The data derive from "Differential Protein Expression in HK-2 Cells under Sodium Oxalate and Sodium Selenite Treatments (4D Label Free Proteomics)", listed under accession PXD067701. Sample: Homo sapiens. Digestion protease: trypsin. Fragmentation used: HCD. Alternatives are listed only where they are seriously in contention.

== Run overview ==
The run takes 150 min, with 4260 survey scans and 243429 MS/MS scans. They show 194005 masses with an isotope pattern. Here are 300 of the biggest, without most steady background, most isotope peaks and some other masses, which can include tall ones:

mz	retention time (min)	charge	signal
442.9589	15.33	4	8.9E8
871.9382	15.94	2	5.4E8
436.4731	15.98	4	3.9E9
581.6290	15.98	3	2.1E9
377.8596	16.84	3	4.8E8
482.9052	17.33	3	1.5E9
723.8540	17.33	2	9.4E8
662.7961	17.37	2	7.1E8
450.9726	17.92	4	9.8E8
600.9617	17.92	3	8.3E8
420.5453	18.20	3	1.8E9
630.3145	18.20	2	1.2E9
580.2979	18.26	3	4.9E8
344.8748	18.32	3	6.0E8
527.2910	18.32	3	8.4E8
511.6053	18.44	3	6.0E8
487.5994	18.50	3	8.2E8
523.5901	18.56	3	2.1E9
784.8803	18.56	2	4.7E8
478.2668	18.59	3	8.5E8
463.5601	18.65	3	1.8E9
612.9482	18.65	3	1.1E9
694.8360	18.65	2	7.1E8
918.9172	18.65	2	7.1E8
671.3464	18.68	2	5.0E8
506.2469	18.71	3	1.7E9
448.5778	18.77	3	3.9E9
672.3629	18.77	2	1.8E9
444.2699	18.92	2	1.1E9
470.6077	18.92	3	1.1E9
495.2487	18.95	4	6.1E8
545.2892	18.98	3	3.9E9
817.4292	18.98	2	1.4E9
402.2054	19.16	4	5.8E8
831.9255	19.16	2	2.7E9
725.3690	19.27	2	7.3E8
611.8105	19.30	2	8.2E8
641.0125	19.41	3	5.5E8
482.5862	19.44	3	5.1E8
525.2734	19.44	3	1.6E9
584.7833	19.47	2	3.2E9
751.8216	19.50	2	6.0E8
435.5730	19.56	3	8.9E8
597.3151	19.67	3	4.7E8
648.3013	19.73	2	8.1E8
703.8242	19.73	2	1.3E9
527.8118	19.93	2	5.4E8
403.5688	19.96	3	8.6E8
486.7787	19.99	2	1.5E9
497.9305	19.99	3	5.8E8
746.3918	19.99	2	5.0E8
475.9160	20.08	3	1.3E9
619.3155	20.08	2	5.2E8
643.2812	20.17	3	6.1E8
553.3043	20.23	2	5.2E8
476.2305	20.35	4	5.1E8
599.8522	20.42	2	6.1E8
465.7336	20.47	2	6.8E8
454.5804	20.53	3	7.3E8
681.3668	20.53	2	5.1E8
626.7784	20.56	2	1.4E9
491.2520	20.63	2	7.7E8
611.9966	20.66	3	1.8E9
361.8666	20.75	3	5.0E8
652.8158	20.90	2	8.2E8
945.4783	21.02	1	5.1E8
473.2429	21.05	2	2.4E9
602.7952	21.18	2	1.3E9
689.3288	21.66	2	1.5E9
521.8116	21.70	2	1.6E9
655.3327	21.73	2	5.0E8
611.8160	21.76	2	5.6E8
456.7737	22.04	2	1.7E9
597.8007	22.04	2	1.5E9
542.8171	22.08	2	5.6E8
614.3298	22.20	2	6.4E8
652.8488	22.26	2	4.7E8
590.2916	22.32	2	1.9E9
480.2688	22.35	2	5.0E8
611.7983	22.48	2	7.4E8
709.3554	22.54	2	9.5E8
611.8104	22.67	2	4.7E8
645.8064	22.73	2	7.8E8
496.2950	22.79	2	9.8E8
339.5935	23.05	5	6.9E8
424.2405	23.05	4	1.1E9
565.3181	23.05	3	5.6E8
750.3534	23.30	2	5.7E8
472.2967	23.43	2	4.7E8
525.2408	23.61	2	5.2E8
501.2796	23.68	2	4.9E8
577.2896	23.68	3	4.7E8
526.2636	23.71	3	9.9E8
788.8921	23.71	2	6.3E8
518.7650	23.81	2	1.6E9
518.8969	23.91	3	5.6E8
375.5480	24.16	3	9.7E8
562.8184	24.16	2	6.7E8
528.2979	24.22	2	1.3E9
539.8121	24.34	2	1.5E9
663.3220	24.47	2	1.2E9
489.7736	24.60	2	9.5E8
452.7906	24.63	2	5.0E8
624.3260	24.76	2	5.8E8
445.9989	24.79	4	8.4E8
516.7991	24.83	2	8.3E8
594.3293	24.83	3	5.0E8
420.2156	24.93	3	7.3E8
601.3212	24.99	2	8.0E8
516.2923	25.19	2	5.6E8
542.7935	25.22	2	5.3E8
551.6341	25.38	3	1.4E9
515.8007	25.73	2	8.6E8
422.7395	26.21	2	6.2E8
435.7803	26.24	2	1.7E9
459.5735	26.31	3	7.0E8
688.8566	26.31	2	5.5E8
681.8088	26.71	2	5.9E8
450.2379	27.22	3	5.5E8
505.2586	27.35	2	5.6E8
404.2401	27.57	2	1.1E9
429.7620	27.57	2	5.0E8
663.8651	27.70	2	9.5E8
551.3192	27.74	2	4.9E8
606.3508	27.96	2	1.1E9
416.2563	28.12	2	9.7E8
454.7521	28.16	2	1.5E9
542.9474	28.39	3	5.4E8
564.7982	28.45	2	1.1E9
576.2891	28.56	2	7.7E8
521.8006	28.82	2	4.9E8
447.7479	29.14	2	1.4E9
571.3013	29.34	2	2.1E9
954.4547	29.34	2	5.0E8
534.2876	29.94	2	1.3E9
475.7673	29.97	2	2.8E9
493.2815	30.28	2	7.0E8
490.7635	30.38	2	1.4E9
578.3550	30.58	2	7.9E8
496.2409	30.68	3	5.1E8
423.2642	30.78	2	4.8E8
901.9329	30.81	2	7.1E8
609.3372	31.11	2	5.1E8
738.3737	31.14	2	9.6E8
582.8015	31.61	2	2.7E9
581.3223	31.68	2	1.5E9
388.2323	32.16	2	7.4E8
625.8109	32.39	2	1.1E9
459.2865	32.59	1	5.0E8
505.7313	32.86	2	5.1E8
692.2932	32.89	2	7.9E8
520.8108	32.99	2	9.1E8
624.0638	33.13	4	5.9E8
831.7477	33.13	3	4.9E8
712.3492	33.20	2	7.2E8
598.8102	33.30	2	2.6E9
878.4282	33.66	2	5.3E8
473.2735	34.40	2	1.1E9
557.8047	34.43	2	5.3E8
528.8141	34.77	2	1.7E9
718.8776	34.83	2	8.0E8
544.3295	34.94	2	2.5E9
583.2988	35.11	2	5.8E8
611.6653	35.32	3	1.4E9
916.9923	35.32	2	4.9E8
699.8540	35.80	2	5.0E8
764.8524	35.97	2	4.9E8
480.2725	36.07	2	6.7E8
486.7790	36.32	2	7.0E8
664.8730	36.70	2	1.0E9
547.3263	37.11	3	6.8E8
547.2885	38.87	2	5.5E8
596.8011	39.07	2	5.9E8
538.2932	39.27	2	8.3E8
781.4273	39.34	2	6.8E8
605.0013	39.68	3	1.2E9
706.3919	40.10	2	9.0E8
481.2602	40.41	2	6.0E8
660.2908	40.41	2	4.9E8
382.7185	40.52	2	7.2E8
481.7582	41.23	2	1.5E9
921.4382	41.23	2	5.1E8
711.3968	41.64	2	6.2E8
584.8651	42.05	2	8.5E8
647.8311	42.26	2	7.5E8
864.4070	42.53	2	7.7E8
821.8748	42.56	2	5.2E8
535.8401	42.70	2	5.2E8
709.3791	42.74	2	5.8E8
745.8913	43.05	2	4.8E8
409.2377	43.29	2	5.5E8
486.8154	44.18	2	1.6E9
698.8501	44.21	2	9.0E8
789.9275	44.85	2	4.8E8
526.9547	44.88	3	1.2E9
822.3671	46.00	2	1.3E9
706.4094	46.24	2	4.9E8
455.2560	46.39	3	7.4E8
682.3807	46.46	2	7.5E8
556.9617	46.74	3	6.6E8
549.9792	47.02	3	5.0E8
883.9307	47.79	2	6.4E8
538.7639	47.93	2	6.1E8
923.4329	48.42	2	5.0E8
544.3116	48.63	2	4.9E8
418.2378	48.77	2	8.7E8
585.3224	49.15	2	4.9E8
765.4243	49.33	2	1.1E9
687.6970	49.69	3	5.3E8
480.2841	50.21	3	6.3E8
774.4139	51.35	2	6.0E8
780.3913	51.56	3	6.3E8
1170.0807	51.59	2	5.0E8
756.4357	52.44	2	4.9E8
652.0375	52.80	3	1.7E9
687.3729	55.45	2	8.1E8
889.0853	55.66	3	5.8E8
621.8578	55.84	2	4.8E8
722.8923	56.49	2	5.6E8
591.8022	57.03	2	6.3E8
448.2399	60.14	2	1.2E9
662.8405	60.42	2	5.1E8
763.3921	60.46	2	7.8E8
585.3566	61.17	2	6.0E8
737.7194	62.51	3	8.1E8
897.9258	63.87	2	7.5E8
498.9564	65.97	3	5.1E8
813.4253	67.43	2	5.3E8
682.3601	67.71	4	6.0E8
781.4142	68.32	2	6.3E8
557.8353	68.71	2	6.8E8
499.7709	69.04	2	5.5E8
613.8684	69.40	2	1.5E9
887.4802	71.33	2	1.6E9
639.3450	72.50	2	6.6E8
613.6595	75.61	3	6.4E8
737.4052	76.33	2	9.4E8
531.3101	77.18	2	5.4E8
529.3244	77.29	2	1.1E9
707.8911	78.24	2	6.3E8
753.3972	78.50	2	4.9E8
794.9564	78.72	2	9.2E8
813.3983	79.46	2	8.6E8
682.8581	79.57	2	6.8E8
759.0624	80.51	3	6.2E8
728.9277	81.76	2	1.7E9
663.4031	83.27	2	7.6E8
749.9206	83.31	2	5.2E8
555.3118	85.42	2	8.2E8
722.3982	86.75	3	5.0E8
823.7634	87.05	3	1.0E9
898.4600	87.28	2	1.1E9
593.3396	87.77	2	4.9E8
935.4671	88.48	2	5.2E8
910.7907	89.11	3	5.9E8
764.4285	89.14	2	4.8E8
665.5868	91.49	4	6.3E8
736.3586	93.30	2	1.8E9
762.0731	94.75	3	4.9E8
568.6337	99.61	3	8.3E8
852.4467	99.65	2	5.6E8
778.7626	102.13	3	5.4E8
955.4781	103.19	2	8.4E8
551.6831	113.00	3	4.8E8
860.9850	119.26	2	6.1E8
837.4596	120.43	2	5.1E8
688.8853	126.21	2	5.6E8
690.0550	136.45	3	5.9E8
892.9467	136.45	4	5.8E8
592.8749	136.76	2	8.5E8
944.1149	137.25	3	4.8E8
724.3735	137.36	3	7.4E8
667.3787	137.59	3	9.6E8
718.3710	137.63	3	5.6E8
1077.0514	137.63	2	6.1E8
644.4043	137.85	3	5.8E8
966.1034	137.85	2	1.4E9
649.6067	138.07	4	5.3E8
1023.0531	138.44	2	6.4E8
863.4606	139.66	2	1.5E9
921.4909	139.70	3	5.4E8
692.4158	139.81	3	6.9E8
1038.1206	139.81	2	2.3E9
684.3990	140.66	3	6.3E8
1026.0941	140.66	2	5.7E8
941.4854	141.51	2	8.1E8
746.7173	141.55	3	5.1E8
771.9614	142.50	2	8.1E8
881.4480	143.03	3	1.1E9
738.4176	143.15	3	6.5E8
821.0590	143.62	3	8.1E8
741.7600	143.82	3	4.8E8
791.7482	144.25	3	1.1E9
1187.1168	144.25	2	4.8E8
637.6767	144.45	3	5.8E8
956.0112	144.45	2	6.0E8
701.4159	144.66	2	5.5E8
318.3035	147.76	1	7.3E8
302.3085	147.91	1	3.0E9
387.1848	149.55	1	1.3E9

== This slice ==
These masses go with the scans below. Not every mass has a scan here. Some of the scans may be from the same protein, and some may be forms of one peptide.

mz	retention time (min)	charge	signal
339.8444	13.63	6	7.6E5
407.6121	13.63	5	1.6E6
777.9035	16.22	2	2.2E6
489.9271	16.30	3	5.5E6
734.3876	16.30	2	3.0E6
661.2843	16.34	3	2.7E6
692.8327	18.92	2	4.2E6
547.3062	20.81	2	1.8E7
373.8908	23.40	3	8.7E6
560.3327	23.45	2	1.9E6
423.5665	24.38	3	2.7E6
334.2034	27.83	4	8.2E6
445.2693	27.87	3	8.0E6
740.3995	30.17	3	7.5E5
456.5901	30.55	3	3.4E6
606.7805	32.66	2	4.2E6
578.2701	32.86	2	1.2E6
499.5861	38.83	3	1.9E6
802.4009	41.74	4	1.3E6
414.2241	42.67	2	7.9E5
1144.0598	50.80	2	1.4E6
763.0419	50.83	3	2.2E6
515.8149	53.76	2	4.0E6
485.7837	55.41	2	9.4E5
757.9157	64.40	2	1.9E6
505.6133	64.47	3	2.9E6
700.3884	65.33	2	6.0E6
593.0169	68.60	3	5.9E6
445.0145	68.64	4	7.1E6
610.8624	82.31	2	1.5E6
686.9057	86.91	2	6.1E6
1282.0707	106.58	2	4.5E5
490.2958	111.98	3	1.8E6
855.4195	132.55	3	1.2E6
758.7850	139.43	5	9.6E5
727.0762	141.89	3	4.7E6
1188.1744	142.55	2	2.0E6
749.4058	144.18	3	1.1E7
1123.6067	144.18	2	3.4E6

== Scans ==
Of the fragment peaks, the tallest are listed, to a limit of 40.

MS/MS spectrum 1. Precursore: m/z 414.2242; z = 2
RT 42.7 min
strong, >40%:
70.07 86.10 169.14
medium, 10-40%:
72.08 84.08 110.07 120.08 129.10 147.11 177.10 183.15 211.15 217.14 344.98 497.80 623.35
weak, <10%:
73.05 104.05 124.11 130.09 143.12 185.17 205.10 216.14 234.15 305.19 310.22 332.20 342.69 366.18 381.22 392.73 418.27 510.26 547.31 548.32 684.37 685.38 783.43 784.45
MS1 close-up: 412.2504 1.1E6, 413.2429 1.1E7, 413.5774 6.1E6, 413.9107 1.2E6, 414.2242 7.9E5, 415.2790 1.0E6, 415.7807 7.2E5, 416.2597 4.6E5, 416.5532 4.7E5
What it could be:
- GFLESFK | 0.70
What each peak is:
immonium K-NH3	84.08
immonium L/I	86.10
immonium F	120.08
y1-H2O	129.10
y1-NH3	130.09
y1	147.11
a2	177.10
b2	205.10
y3	381.22
y4	510.26
y5	623.35

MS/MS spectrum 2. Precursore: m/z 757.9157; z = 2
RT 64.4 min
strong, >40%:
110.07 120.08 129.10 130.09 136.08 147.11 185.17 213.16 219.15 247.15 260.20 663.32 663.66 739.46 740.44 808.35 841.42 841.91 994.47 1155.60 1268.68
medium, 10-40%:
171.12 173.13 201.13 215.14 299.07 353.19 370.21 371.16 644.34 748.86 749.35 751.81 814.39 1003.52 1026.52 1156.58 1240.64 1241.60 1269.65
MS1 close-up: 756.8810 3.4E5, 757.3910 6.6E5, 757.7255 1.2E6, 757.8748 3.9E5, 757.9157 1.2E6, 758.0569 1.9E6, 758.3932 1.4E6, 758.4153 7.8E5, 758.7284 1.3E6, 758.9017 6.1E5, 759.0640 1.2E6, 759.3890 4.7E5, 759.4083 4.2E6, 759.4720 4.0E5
What it could be:
- FVIEENLHC(cam)IIK | 0.90
What each peak is:
immonium H	110.07
immonium F	120.08
y1-H2O	129.10
y1-NH3	130.09
y1	147.11
a2	219.15
b2	247.15
y2	260.20
y9	1155.60
y10	1268.68

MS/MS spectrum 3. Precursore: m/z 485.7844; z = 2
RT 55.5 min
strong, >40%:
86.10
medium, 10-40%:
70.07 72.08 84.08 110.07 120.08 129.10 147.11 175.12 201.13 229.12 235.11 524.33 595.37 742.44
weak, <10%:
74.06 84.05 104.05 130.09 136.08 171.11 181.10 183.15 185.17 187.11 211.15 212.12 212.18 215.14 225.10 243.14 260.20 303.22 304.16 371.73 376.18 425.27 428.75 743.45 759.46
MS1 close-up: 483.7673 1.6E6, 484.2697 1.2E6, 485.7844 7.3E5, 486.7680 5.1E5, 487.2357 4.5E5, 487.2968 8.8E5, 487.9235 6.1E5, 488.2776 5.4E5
What it could be:
- DLFAVIHR | 0.99
What each peak is:
immonium V	72.08
immonium L/I	86.10
immonium H	110.07
immonium F	120.08
internal-AV	171.11
y1	175.12
a2	201.13
b2	229.12
y6++	371.73
y3	425.27
y4	524.33
y5	595.37
y6	742.44

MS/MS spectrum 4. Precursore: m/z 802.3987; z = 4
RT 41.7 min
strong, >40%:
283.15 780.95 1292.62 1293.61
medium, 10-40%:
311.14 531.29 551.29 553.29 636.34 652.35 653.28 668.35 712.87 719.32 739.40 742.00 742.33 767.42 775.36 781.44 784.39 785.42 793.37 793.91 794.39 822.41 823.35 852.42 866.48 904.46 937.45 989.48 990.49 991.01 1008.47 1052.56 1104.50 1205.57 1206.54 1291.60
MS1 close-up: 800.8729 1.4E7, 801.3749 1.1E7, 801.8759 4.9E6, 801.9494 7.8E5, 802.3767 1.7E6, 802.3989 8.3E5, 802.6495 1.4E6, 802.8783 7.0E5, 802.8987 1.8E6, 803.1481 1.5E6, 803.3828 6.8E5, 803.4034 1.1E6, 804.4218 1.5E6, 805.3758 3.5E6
What it could be:
- DDEHGVASMVSVHVEHPQEASVVVHQVER | 0.60
What each peak is:
y4	531.29
y5	668.35
y13++	739.40
y6	767.42
y7	866.48
y17++	990.49

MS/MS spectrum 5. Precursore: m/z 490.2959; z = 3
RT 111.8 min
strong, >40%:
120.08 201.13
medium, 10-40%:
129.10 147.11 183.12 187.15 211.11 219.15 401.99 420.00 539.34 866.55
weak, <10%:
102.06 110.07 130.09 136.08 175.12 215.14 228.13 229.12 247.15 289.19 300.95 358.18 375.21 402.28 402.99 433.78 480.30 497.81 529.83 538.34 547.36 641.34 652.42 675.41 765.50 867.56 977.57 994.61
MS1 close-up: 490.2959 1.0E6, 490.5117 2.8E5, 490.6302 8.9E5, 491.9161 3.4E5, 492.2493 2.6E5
What it could be:
- EVFVQTLLHLAAK | 0.99
What each peak is:
a1	102.06
immonium H	110.07
immonium F	120.08
y1-H2O	129.10
y1-NH3	130.09
y1	147.11
internal-TL-CO	187.15
a2	201.13
b2-H2O	211.11
internal-TL	215.14
internal-VF-CO	219.15
internal-VQ	228.13
b2	229.12
internal-VF	247.15
y3	289.19
b3-H2O	358.18
y4	402.28
y8++	433.78
y9++	497.81
y10-H2O++	538.34
y5	539.34
y6	652.42
y7	765.50
y8	866.55
y9-NH3	977.57
y9	994.61

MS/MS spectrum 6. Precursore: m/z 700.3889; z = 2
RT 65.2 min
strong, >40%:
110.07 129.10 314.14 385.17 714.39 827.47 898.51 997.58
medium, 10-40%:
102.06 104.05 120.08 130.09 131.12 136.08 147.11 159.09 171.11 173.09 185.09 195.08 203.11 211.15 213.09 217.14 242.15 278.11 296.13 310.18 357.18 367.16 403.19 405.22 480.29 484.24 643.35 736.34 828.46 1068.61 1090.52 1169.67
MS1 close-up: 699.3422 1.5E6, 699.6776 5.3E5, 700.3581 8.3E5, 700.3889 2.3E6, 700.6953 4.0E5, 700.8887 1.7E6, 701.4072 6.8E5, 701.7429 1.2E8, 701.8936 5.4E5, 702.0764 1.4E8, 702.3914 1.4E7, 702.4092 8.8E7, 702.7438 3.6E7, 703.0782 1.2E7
What it could be:
- ETTAVALAYGIYK | 0.99
What each peak is:
a1	102.06
y1-H2O	129.10
y1-NH3	130.09
immonium Y	136.08
y1	147.11
internal-AV	171.11
internal-TA	173.09
a2	203.11
b2-H2O	213.09
internal-AVA	242.15
y2	310.18
b3-H2O	314.14
b4-H2O	385.17
b4	403.19
internal-LAYG	405.22
y4	480.29
b5-H2O	484.24
y5	643.35
y6	714.39
y7	827.47
y8	898.51
y9	997.58
y10	1068.61
y11	1169.67

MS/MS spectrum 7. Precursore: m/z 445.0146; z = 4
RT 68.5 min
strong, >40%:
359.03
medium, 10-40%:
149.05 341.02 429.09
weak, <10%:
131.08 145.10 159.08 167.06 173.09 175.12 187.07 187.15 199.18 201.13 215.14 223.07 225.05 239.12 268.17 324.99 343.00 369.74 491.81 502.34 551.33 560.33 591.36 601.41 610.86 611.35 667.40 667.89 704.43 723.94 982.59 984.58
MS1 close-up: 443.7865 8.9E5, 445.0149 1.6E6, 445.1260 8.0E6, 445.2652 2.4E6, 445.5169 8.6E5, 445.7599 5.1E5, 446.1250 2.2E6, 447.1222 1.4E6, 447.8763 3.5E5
What it could be:
- SAATLITHPFHVITLR | 0.99
What each peak is:
a2	131.08
b2	159.08
y1	175.12
y6++	369.74
y8++	491.81
y4	502.34
y9-H2O++	551.33
y9++	560.33
y5	601.41
y10++	610.86
y11++	667.40
y12++	723.94
y8	982.59

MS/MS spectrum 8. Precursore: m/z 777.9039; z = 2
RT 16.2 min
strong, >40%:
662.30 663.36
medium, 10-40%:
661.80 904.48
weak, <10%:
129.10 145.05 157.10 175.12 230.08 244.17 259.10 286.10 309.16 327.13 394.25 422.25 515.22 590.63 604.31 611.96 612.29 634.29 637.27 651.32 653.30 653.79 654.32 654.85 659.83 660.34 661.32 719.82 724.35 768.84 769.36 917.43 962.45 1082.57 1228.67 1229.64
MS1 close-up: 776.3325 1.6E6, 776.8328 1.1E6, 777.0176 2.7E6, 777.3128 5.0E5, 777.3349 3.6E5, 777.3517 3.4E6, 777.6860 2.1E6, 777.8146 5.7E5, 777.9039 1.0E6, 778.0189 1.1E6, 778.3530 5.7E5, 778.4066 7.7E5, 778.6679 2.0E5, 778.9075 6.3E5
What it could be:
- DNPPNIPSSSSKPKS | 0.55
What each peak is:
b2	230.08
b3	327.13
internal-PPNI	422.25
b6-NH3	634.29
b6	651.32
y13-NH3++	654.85
b13++	661.32
y13++	663.36
y9	904.48
y12	1228.67

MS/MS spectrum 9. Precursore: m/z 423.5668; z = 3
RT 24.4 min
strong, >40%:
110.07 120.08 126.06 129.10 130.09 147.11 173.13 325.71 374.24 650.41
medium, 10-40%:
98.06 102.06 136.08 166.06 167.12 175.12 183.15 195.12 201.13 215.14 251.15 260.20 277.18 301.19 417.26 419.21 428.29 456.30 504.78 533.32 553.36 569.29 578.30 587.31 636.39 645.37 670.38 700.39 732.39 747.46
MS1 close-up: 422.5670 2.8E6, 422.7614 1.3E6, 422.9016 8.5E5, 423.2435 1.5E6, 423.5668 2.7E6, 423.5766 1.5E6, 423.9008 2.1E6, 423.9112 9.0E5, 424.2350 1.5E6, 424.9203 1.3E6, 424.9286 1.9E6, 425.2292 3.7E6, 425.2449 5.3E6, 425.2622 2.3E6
What it could be:
- IEENLHC(cam)IIK | 0.65
What each peak is:
immonium E	102.06
immonium H	110.07
y1-H2O	129.10
y1-NH3	130.09
y1	147.11
a2	215.14
y2	260.20
y4	533.32
y9-H2O++	569.29
y9++	578.30

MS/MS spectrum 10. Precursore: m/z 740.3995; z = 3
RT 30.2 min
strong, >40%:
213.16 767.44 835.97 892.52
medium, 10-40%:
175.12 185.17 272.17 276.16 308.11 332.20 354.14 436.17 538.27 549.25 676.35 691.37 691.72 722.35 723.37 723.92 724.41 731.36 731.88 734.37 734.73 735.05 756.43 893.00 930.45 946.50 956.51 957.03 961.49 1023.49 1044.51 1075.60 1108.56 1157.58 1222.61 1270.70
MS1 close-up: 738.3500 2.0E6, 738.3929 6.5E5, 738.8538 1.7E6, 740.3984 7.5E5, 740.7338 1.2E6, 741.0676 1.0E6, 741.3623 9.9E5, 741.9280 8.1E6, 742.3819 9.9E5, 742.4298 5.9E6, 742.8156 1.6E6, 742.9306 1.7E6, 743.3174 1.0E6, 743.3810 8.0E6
What it could be:
- FC(cam)QLHSSGARPPAPAVPGLTR | 0.90
What each peak is:
y1	175.12
y5++	272.17
b2	308.11
b3	436.17
b4	549.25
y15++	723.92
prec-NH3+++	734.73
y16++	767.44
y17++	835.97
y18++	892.52

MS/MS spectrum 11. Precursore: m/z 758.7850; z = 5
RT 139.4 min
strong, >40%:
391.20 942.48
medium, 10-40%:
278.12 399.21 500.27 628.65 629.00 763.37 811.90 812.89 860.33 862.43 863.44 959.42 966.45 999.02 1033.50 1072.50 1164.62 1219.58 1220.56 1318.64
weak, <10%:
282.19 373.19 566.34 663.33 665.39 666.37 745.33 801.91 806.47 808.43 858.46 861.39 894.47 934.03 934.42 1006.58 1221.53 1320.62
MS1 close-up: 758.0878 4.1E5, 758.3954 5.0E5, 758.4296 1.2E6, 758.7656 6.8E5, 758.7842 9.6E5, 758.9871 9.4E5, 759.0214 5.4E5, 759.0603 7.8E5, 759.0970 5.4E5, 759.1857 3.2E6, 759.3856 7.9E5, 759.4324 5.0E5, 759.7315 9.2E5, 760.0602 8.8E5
What it could be:
- LAFDSILC(cam)EALQHNLPPFTPPPHTEDSVYPMPR | 0.60
What each peak is:
y6-NH3++	373.19
y4	500.27
y5	663.33
y14++	811.90
b15++	863.44

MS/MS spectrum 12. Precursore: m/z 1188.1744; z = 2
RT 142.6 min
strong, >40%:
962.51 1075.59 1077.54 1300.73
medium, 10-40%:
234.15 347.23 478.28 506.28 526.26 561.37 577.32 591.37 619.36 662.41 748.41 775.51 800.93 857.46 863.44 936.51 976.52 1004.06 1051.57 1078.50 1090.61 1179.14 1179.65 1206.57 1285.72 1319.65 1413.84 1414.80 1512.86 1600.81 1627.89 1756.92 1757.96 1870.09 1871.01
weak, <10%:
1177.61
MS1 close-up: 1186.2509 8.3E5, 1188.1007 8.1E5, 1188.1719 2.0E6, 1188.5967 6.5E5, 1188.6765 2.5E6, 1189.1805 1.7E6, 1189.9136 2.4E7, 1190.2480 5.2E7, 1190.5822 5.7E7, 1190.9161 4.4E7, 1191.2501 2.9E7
What it could be:
- VPTAHLEDVLPLAEDITTILSK | 0.99
What each peak is:
y2	234.15
y3	347.23
a5	478.28
b5	506.28
internal-PLAED	526.26
y5	561.37
b6	619.36
y6	662.41
b7	748.41
y7	775.51
b15++	800.93
b16++	857.46
b8	863.44
b9	962.51
y18++	1004.06
b10	1075.59
y10	1090.61
prec-H2O++	1179.14
prec-NH3++	1179.65
b12	1285.72
y12	1300.73
y13	1413.84
b15	1600.81
y15	1627.89
y17	1870.09

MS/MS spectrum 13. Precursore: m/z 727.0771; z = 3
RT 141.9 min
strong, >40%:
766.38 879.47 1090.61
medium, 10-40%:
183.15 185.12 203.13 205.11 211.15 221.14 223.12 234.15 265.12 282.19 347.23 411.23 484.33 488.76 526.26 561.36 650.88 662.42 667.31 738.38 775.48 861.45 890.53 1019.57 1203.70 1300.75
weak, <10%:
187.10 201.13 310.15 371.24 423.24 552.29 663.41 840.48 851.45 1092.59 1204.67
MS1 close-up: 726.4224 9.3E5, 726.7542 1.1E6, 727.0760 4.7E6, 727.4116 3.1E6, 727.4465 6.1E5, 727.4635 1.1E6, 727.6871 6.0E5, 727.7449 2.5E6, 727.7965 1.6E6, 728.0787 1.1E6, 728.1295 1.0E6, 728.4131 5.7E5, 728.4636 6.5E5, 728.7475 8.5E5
Compared with scan 12, this peptide measures about 196.12 Da lighter. The peaks in common include scan 12's y2, y3, y5, y6, y10 and y12. Moved by the same mass: that scan's b5 to 310.15 (b3 here), b6 to 423.24 (b4 here), b7 to 552.29 (b5 here), b8 to 667.31 (b6 here), b9 to 766.38 (b7 here).
What it could be:
- TAHLEDVLPLAEDITTILSK | 0.99
What each peak is:
internal-LP-CO	183.15
internal-LS	201.13
internal-LP	211.15
y2	234.15
internal-PLA	282.19
b3	310.15
y3	347.23
b4	423.24
b9++	488.76
b5	552.29
y5	561.36
y12++	650.88
y6	662.42
b6	667.31
a7	738.38
b7	766.38
b16-H2O++	851.45
b8-H2O	861.45
b8	879.47
y8	890.53
y9	1019.57
y10	1090.61
y11	1203.70
y12	1300.75

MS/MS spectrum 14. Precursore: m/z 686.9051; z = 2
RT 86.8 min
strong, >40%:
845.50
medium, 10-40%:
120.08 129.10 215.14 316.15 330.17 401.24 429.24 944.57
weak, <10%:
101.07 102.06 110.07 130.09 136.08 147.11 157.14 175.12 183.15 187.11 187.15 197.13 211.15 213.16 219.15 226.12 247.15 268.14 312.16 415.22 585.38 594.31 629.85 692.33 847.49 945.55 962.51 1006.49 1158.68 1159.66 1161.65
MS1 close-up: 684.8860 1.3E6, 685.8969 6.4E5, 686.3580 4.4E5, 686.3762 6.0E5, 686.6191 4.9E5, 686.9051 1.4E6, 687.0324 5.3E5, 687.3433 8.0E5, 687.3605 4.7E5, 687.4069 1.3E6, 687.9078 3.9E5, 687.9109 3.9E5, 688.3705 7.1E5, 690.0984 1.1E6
What it could be:
- ITDVVPYPISLR | 0.99
What each peak is:
immonium Y	136.08
y1	175.12
internal-PI-CO	183.15
a2	187.15
b2-H2O	197.13
internal-PI	211.15
b2	215.14
b3-H2O	312.16
internal-TDV	316.15
b3	330.17
a4	401.24
internal-TDVV	415.22
b4	429.24
y5	585.38
y7	845.50
y8	944.57

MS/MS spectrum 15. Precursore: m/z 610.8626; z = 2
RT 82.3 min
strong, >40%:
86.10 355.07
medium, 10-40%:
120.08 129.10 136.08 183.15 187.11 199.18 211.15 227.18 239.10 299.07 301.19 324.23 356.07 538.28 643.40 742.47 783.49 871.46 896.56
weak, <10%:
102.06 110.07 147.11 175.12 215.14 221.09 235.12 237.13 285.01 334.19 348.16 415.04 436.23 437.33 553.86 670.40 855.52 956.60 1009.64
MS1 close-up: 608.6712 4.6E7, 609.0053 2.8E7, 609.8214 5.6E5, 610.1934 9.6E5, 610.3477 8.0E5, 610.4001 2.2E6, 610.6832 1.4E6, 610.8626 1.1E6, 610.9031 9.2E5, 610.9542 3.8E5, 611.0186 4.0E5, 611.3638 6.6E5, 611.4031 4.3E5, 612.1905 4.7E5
What it could be:
- YTTLVGLLNAR | 0.70
What each peak is:
immonium L/I	86.10
immonium Y	136.08
y1	175.12
a2	237.13
b3-H2O	348.16
y6	643.40
y7	742.47
y9	956.60

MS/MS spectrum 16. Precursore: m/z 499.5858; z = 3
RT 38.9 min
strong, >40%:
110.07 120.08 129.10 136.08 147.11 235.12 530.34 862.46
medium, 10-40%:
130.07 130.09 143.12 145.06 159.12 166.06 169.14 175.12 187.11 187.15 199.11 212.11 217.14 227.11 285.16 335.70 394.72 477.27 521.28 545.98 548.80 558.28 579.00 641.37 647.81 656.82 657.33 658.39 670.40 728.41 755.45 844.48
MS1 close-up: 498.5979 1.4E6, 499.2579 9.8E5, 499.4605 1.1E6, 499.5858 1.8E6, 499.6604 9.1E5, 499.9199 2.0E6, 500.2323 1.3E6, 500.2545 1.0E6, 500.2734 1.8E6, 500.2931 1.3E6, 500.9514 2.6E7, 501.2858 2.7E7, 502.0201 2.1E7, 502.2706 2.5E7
What it could be:
- DGLDPHPMLPNYK | 0.55
What each peak is:
immonium H	110.07
y1-H2O	129.10
y1-NH3	130.09
immonium Y	136.08
a2	145.06
y1	147.11
y4	521.28
y7	862.46

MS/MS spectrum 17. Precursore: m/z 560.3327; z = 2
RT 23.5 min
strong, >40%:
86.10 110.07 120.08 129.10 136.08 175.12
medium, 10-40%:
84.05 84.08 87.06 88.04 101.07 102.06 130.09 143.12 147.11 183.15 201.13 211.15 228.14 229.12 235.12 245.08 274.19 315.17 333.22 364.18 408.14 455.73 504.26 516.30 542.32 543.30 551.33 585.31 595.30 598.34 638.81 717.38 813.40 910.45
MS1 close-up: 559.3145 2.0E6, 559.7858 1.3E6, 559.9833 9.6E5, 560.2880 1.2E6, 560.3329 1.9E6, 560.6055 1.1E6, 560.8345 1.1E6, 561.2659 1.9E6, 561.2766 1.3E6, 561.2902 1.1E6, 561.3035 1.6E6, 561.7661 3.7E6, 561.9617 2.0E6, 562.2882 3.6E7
What it could be: no reliable match

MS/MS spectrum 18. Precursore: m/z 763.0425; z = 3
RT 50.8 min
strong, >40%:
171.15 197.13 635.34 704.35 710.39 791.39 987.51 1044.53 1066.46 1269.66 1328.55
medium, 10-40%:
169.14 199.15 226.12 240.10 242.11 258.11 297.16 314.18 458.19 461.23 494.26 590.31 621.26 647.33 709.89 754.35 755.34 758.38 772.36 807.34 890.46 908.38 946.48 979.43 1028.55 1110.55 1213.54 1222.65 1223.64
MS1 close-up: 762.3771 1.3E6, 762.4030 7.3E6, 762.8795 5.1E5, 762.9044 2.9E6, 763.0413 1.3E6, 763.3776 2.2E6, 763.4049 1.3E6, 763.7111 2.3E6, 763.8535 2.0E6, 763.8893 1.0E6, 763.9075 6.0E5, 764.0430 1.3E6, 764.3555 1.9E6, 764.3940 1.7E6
What it could be:
- TGSETPQAPMSGVGPVSGGPGGFGR | 0.90
What each peak is:
internal-PQA	297.16
b5-H2O	458.19
y11++	494.26
y6	590.31
y15-H2O++	635.34
y7	647.33
y8	704.35
b8-H2O	754.35
b8-NH3	755.34
y17++	758.38
b8	772.36
y9	791.39
y10	890.46
y11	987.51
y12	1044.53
y15-H2O	1269.66

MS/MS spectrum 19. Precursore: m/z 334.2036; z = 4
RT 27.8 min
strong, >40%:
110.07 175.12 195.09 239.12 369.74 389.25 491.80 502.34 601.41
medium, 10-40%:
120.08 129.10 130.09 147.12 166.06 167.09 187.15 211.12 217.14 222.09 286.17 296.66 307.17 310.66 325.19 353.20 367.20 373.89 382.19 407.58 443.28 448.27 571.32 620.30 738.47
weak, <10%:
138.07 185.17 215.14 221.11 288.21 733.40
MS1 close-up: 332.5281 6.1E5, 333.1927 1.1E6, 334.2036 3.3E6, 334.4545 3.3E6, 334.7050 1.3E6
Compared with scan 7, this peptide measures about 443.24 Da lighter. Shared peaks include scan 7's y1, y4, y5, y6++ and y8++.
What it could be:
- ITHPFHVITLR | 0.99
What each peak is:
immonium H	110.07
immonium F	120.08
y1	175.12
a2	187.15
internal-TH-CO	211.12
b2	215.14
internal-TH-H2O	221.11
internal-TH	239.12
y2	288.21
b6++	367.20
y6++	369.74
y9+++	373.89
internal-HPF	382.19
y3	389.25
y10+++	407.58
y7++	443.28
y8++	491.80
y4	502.34
y5	601.41
y6	738.47

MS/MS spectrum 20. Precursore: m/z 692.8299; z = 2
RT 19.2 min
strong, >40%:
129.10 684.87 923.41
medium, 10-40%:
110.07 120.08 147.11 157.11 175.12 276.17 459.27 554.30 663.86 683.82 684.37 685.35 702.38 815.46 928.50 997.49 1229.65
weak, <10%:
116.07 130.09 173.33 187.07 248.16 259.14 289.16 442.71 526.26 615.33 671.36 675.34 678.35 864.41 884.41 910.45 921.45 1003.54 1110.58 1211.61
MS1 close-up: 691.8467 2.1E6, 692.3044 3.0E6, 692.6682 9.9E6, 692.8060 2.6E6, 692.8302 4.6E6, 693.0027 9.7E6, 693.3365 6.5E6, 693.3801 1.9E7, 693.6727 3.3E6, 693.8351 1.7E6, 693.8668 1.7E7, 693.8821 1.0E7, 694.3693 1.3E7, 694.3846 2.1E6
What it could be:
- EGFKPNYMENR | 0.99
What each peak is:
immonium F	120.08
y1-H2O	157.11
y1	175.12
b2	187.07
y2	289.16
y8++	526.26
prec-H2O++	683.82
y7	923.41

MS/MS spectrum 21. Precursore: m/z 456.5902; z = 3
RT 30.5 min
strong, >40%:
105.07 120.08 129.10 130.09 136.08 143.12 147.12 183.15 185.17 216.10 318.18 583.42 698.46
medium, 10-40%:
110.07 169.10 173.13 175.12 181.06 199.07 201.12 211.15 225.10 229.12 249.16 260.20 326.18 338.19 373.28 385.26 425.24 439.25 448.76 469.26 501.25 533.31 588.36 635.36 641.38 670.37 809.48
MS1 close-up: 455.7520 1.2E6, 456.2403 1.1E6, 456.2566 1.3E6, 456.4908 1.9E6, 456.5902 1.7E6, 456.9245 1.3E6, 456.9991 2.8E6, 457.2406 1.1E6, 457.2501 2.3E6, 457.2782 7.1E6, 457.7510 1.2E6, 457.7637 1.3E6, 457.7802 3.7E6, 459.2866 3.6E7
What it could be:
- VIEENLHC(cam)IIK | 0.99
What each peak is:
immonium H	110.07
y1-H2O	129.10
y1-NH3	130.09
y1	147.12
a2	185.17
y2	260.20
y3	373.28
y4	533.31
y5	670.37

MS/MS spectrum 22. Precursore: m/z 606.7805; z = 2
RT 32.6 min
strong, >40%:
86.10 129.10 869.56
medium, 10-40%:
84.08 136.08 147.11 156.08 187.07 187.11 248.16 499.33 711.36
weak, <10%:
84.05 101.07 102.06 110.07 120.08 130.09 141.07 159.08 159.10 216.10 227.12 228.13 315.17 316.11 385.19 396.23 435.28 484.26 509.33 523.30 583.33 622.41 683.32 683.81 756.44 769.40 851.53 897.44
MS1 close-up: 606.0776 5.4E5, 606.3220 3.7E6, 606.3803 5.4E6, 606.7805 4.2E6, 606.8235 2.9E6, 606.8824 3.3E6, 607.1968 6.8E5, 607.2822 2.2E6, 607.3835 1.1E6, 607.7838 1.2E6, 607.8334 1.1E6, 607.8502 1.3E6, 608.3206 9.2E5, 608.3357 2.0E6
What it could be:
- GEEWGMGGYVK | 0.99
What each peak is:
immonium E-H2O	84.05
immonium K-NH3	84.08
immonium E	102.06
y1-H2O	129.10
y1-NH3	130.09
immonium Y	136.08
y1	147.11
a2	159.08
immonium W	159.10
b2	187.07
b3	316.11
y5	523.30
y7	711.36
y8	897.44

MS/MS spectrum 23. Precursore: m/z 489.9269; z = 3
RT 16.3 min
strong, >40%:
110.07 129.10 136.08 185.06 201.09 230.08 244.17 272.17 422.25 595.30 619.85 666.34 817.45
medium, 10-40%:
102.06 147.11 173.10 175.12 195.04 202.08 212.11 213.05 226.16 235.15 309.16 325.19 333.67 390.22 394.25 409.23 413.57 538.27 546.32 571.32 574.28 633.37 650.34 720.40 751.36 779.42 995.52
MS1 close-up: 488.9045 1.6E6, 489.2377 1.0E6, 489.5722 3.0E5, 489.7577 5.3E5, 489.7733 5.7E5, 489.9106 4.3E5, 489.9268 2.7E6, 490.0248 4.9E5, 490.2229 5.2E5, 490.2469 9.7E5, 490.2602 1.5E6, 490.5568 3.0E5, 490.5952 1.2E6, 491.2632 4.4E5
What it could be:
- DNPPNIPSSSSKPK | 0.99
What each peak is:
y1-H2O	129.10
y1	147.11
a2	202.08
b2-NH3	213.05
y2-H2O	226.16
b2	230.08
y2	244.17
internal-NPP	309.16
internal-PNI	325.19
y8++	409.23
y12+++	413.57
internal-PPNI	422.25
y5	546.32
y11++	571.32
y12++	619.85
y6	633.37
y7	720.40
y8	817.45

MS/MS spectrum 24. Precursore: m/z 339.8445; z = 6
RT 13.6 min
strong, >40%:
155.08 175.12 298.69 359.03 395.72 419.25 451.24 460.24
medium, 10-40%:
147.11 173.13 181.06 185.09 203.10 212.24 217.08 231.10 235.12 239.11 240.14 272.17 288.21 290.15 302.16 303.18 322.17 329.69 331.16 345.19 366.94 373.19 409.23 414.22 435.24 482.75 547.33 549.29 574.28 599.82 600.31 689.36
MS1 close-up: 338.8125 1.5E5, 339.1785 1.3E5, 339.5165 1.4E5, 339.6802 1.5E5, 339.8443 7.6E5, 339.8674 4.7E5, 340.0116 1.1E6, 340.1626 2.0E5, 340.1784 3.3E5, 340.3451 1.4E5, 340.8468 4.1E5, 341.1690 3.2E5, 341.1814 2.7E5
What it could be:
- PGFAPTHQPHHC(cam)APARPR | 0.90
What each peak is:
b2	155.08
y1	175.12
internal-APA	240.14
y2	272.17
y5++	298.69
b3	302.16
y8+++	322.17
a4	345.19
b4	373.19
y7++	414.22
y8++	482.75
y10++	599.82

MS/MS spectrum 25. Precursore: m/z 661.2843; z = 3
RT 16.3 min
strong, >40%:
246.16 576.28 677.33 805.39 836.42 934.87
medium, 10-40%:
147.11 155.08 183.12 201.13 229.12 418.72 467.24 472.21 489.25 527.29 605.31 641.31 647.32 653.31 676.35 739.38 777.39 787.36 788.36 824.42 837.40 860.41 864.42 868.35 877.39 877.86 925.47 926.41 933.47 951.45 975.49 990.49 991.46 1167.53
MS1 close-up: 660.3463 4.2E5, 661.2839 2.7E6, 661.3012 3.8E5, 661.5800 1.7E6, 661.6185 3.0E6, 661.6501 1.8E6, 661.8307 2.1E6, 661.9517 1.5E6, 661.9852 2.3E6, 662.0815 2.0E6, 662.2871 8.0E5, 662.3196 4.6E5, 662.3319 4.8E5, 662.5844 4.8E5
What it could be:
- LDEC(cam)C(cam)HSESSTAC(cam)LNAK | 0.99
What each peak is:
y1	147.11
a2	201.13
b2	229.12
y5	605.31
y6	676.35
y7	777.39
y8	864.42
y15-H2O++	868.35
y16++	934.87
y9	951.45
y11	1167.53

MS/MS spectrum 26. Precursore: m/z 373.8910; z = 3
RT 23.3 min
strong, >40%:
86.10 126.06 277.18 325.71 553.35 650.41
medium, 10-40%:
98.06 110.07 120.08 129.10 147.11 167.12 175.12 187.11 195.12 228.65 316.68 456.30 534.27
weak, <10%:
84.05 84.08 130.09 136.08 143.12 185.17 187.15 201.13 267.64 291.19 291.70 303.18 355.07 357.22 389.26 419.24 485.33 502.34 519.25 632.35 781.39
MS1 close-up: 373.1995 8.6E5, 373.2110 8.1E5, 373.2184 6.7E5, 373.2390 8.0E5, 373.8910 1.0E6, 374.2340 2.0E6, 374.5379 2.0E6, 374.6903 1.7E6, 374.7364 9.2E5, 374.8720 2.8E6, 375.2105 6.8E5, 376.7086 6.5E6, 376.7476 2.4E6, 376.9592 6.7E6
What it could be:
- HPFHVITLR | 0.30
What each peak is:
immonium L/I	86.10
immonium H	110.07
immonium F	120.08
y1	175.12
y4	502.34
b4	519.25

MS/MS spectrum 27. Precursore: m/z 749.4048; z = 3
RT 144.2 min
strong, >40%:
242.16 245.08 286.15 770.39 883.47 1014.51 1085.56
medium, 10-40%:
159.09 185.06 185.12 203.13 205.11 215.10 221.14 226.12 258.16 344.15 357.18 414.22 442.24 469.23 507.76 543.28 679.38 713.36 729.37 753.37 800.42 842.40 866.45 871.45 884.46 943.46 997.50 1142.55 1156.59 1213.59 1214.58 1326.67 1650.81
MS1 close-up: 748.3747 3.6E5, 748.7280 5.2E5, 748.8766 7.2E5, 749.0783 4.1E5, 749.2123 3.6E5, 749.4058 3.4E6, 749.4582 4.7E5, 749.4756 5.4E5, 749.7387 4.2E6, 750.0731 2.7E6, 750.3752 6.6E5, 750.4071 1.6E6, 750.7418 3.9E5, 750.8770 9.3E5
What it could be:
- LQPGSLPQVLAQATEMLYMR | 0.90
What each peak is:
b2	242.16
y5++	357.18
y3	469.23
y12++	713.36
y6	842.40
y7	943.46
y9	1142.55
y10	1213.59
y11	1326.67
y14	1650.81

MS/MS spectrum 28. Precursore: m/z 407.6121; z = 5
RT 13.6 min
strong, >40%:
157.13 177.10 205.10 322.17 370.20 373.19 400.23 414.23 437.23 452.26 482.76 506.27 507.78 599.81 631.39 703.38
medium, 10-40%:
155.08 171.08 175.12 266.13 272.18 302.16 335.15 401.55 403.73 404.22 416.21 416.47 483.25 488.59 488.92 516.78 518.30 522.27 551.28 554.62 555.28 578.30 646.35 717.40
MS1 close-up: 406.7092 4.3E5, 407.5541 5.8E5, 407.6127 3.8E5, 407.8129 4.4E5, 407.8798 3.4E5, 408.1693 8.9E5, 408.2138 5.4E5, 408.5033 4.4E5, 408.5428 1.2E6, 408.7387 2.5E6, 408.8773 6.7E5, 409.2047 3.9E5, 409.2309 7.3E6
Same neutral mass as scan 24, at another charge and at about the same time. The peaks in common include scan 24's b3, b4, y1, y2, y7++, y8++, y8+++ and y10++.
What it could be:
- PGFAPTHQPHHC(cam)APARPR | 0.90
What each peak is:
b2	155.08
y1	175.12
y2	272.18
b3	302.16
y8+++	322.17
b4	373.19
y7++	414.23
y8++	482.76
y12+++	488.59
y13+++	522.27
y9++	551.28
y14+++	554.62
y15+++	578.30
y10++	599.81

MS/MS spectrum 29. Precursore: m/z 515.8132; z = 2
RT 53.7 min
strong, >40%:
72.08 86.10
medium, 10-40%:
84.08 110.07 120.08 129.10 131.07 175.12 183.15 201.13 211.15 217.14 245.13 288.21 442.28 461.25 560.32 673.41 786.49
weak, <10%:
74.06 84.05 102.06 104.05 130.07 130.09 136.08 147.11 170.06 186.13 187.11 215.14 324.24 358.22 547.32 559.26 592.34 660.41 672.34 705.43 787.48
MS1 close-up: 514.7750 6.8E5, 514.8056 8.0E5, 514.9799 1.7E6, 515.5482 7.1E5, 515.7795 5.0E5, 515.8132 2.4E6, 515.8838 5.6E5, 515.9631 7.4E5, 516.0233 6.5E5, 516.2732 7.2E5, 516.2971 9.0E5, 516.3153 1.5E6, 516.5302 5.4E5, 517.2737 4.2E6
What it could be:
- PFLLVASQR | 0.65
- FPLIVTGQR | 0.20
What each peak is under the best match:
immonium V	72.08
immonium Q-NH3	84.05
immonium L/I	86.10
immonium F	120.08
y1	175.12
a2	217.14
b2	245.13
b3	358.22
y4	461.25
y5	560.32
y6	673.41
y7	786.49

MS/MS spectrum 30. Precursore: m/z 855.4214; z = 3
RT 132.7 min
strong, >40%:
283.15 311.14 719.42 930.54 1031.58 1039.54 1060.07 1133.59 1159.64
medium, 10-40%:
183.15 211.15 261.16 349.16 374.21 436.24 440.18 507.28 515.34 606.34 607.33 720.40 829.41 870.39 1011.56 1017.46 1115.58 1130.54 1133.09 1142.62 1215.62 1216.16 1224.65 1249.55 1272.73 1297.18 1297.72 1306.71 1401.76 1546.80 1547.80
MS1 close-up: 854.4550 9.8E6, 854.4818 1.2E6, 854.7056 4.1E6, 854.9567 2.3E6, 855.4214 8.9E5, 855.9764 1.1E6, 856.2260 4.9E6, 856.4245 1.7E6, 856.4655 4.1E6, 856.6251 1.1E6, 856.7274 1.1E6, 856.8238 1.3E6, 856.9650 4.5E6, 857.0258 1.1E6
What it could be:
- VPNDGC(cam)LNFIEENDEVLVAGFGR | 0.90
What each peak is:
y4	436.24
y5	507.28
y6	606.34
y7	719.42
b8	870.39
b9	1017.46
b10	1130.54
y14	1547.80

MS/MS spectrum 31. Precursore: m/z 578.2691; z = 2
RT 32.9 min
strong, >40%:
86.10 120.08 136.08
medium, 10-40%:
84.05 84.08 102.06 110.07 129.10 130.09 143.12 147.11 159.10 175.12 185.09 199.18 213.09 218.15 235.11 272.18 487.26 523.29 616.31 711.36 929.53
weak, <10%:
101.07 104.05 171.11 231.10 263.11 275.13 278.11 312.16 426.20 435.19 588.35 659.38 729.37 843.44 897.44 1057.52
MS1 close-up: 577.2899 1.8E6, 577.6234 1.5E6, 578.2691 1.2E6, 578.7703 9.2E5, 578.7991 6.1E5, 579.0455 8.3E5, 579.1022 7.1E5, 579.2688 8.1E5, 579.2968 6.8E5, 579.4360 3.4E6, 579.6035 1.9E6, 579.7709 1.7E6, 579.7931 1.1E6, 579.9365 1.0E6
Compared with scan 22, the neutral mass is about 57.02 Da lighter. Shared peaks include scan 22's y1, y5, y7 and y8.
What it could be:
- EEWGMGGYVK | 0.75
What each peak is:
immonium E-H2O	84.05
immonium K-NH3	84.08
a1	102.06
immonium M	104.05
y1-H2O	129.10
y1-NH3	130.09
immonium Y	136.08
y1	147.11
internal-GGY	278.11
y5	523.29
y7	711.36
y8	897.44

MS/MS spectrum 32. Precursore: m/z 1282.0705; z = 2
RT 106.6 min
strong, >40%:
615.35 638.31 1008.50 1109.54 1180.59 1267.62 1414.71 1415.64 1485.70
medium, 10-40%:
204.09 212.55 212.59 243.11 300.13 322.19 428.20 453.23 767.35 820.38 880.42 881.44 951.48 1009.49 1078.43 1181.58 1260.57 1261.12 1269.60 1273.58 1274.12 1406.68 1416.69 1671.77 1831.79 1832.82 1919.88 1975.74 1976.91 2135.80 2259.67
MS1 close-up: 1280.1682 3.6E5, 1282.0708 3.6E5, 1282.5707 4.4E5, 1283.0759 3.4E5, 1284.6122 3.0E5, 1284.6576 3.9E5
What it could be:
- NQGQC(cam)GSC(cam)WAFSATGALEGQMFR | 0.99
What each peak is:
b2	243.11
b3	300.13
y2	322.19
b4	428.20
y3	453.23
y5	638.31
y6	767.35
y7	880.42
y8	951.48
y9	1008.50
y10	1109.54
y11	1180.59
y12	1267.62
y13	1414.71
y14	1485.70
y15	1671.77

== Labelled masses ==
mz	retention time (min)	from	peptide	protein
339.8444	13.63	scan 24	PGFAPTHQPHHC(cam)APARPR	LTBP4
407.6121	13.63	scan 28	PGFAPTHQPHHC(cam)APARPR	LTBP4
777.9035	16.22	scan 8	DNPPNIPSSSSKPKS (uncertain)	OXA1L, if the peptide is right
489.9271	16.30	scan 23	DNPPNIPSSSSKPK	OXA1L
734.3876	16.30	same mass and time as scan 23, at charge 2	DNPPNIPSSSSKPK	OXA1L
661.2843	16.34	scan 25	LDEC(cam)C(cam)HSESSTAC(cam)LNAK	GC of Bos taurus, a contaminant
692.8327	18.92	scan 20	EGFKPNYMENR	PSPC1
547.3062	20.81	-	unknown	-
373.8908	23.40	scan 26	HPFHVITLR (only a guess)	MTCH2, if the peptide is right
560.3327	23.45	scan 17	unknown	-
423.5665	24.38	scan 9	IEENLHC(cam)IIK (uncertain)	NCBP1, if the peptide is right
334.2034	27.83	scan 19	ITHPFHVITLR	MTCH2
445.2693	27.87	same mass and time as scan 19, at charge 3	ITHPFHVITLR	MTCH2
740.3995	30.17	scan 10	FC(cam)QLHSSGARPPAPAVPGLTR	LTBP4
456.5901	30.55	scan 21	VIEENLHC(cam)IIK	NCBP1
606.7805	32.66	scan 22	GEEWGMGGYVK	CTSL
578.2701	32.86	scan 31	EEWGMGGYVK (uncertain)	CTSL, if the peptide is right
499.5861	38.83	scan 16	DGLDPHPMLPNYK (uncertain)	TOP2B, if the peptide is right
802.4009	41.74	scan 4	DDEHGVASMVSVHVEHPQEASVVVHQVER (uncertain)	LTBP4, if the peptide is right
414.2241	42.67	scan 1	GFLESFK (uncertain)	OXA1L (or a close relative), if the peptide is right
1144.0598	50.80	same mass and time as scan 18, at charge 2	TGSETPQAPMSGVGPVSGGPGGFGR	PSPC1
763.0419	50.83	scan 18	TGSETPQAPMSGVGPVSGGPGGFGR	PSPC1
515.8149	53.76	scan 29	PFLLVASQR (uncertain)	-
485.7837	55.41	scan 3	DLFAVIHR	NHS
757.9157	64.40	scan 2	FVIEENLHC(cam)IIK	NCBP1
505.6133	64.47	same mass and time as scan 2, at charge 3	FVIEENLHC(cam)IIK	NCBP1
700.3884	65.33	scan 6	ETTAVALAYGIYK	HSPA4 (or a close relative)
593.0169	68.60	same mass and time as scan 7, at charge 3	SAATLITHPFHVITLR	MTCH2
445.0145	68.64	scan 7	SAATLITHPFHVITLR	MTCH2
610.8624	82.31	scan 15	YTTLVGLLNAR (uncertain)	NCBP1, if the peptide is right
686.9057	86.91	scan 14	ITDVVPYPISLR	HSPA4
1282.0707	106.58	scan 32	NQGQC(cam)GSC(cam)WAFSATGALEGQMFR	CTSL
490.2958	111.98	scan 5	EVFVQTLLHLAAK	NCBP1
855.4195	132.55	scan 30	VPNDGC(cam)LNFIEENDEVLVAGFGR	RPS23
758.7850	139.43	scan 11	LAFDSILC(cam)EALQHNLPPFTPPPHTEDSVYPMPR (uncertain)	NCBP1, if the peptide is right
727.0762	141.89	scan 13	TAHLEDVLPLAEDITTILSK	GC of Bos taurus, a contaminant
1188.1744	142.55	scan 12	VPTAHLEDVLPLAEDITTILSK	GC of Bos taurus, a contaminant
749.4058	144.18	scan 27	LQPGSLPQVLAQATEMLYMR	NCBP1
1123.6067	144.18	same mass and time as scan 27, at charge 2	LQPGSLPQVLAQATEMLYMR	NCBP1

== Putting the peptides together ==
- Scans 2, 5, 21 and 27: 4 peptides of Nuclear cap-binding protein subunit 1 (NCBP1, Q09161). These scans cover residues 312-323, 382-401 and 545-557 of its 790 residues. Scans 9, 11 and 15 may belong here too.
- Scans 6 and 14: 2 peptides of Heat shock 70 kDa protein 4 (HSPA4, P34932). These scans cover residues 173-185 and 394-405 of its 840 residues. 1 of the peptides could also come from a close relative.
- Scans 7 and 19: 2 peptides of Mitochondrial carrier homolog 2 (MTCH2, Q9Y6C9). These scans cover residues 132-147 of its 303 residues. Scan 26 may belong here too.
- Scans 10, 24 and 28: 2 peptides of Latent-transforming growth factor beta-binding protein 4 (LTBP4, Q8N2S1). These scans cover residues 179-199 and 1606-1623 of its 1624 residues. Scan 4 may belong here too.
- Scans 12, 13 and 25: 3 peptides of Vitamin D-binding protein (GC, Q3MHN5, Bos taurus), a common contaminant. These scans cover residues 243-264 and 371-387 of its 474 residues.
- Scans 18 and 20: 2 peptides of Paraspeckle component 1 (PSPC1, Q8WXF1). These scans cover residues 377-387 and 483-507 of its 523 residues.
- Scans 22 and 32: 2 peptides of Procathepsin L (CTSL, P07711). These scans cover residues 131-153 and 303-313 of its 333 residues. Scan 31 may belong here too.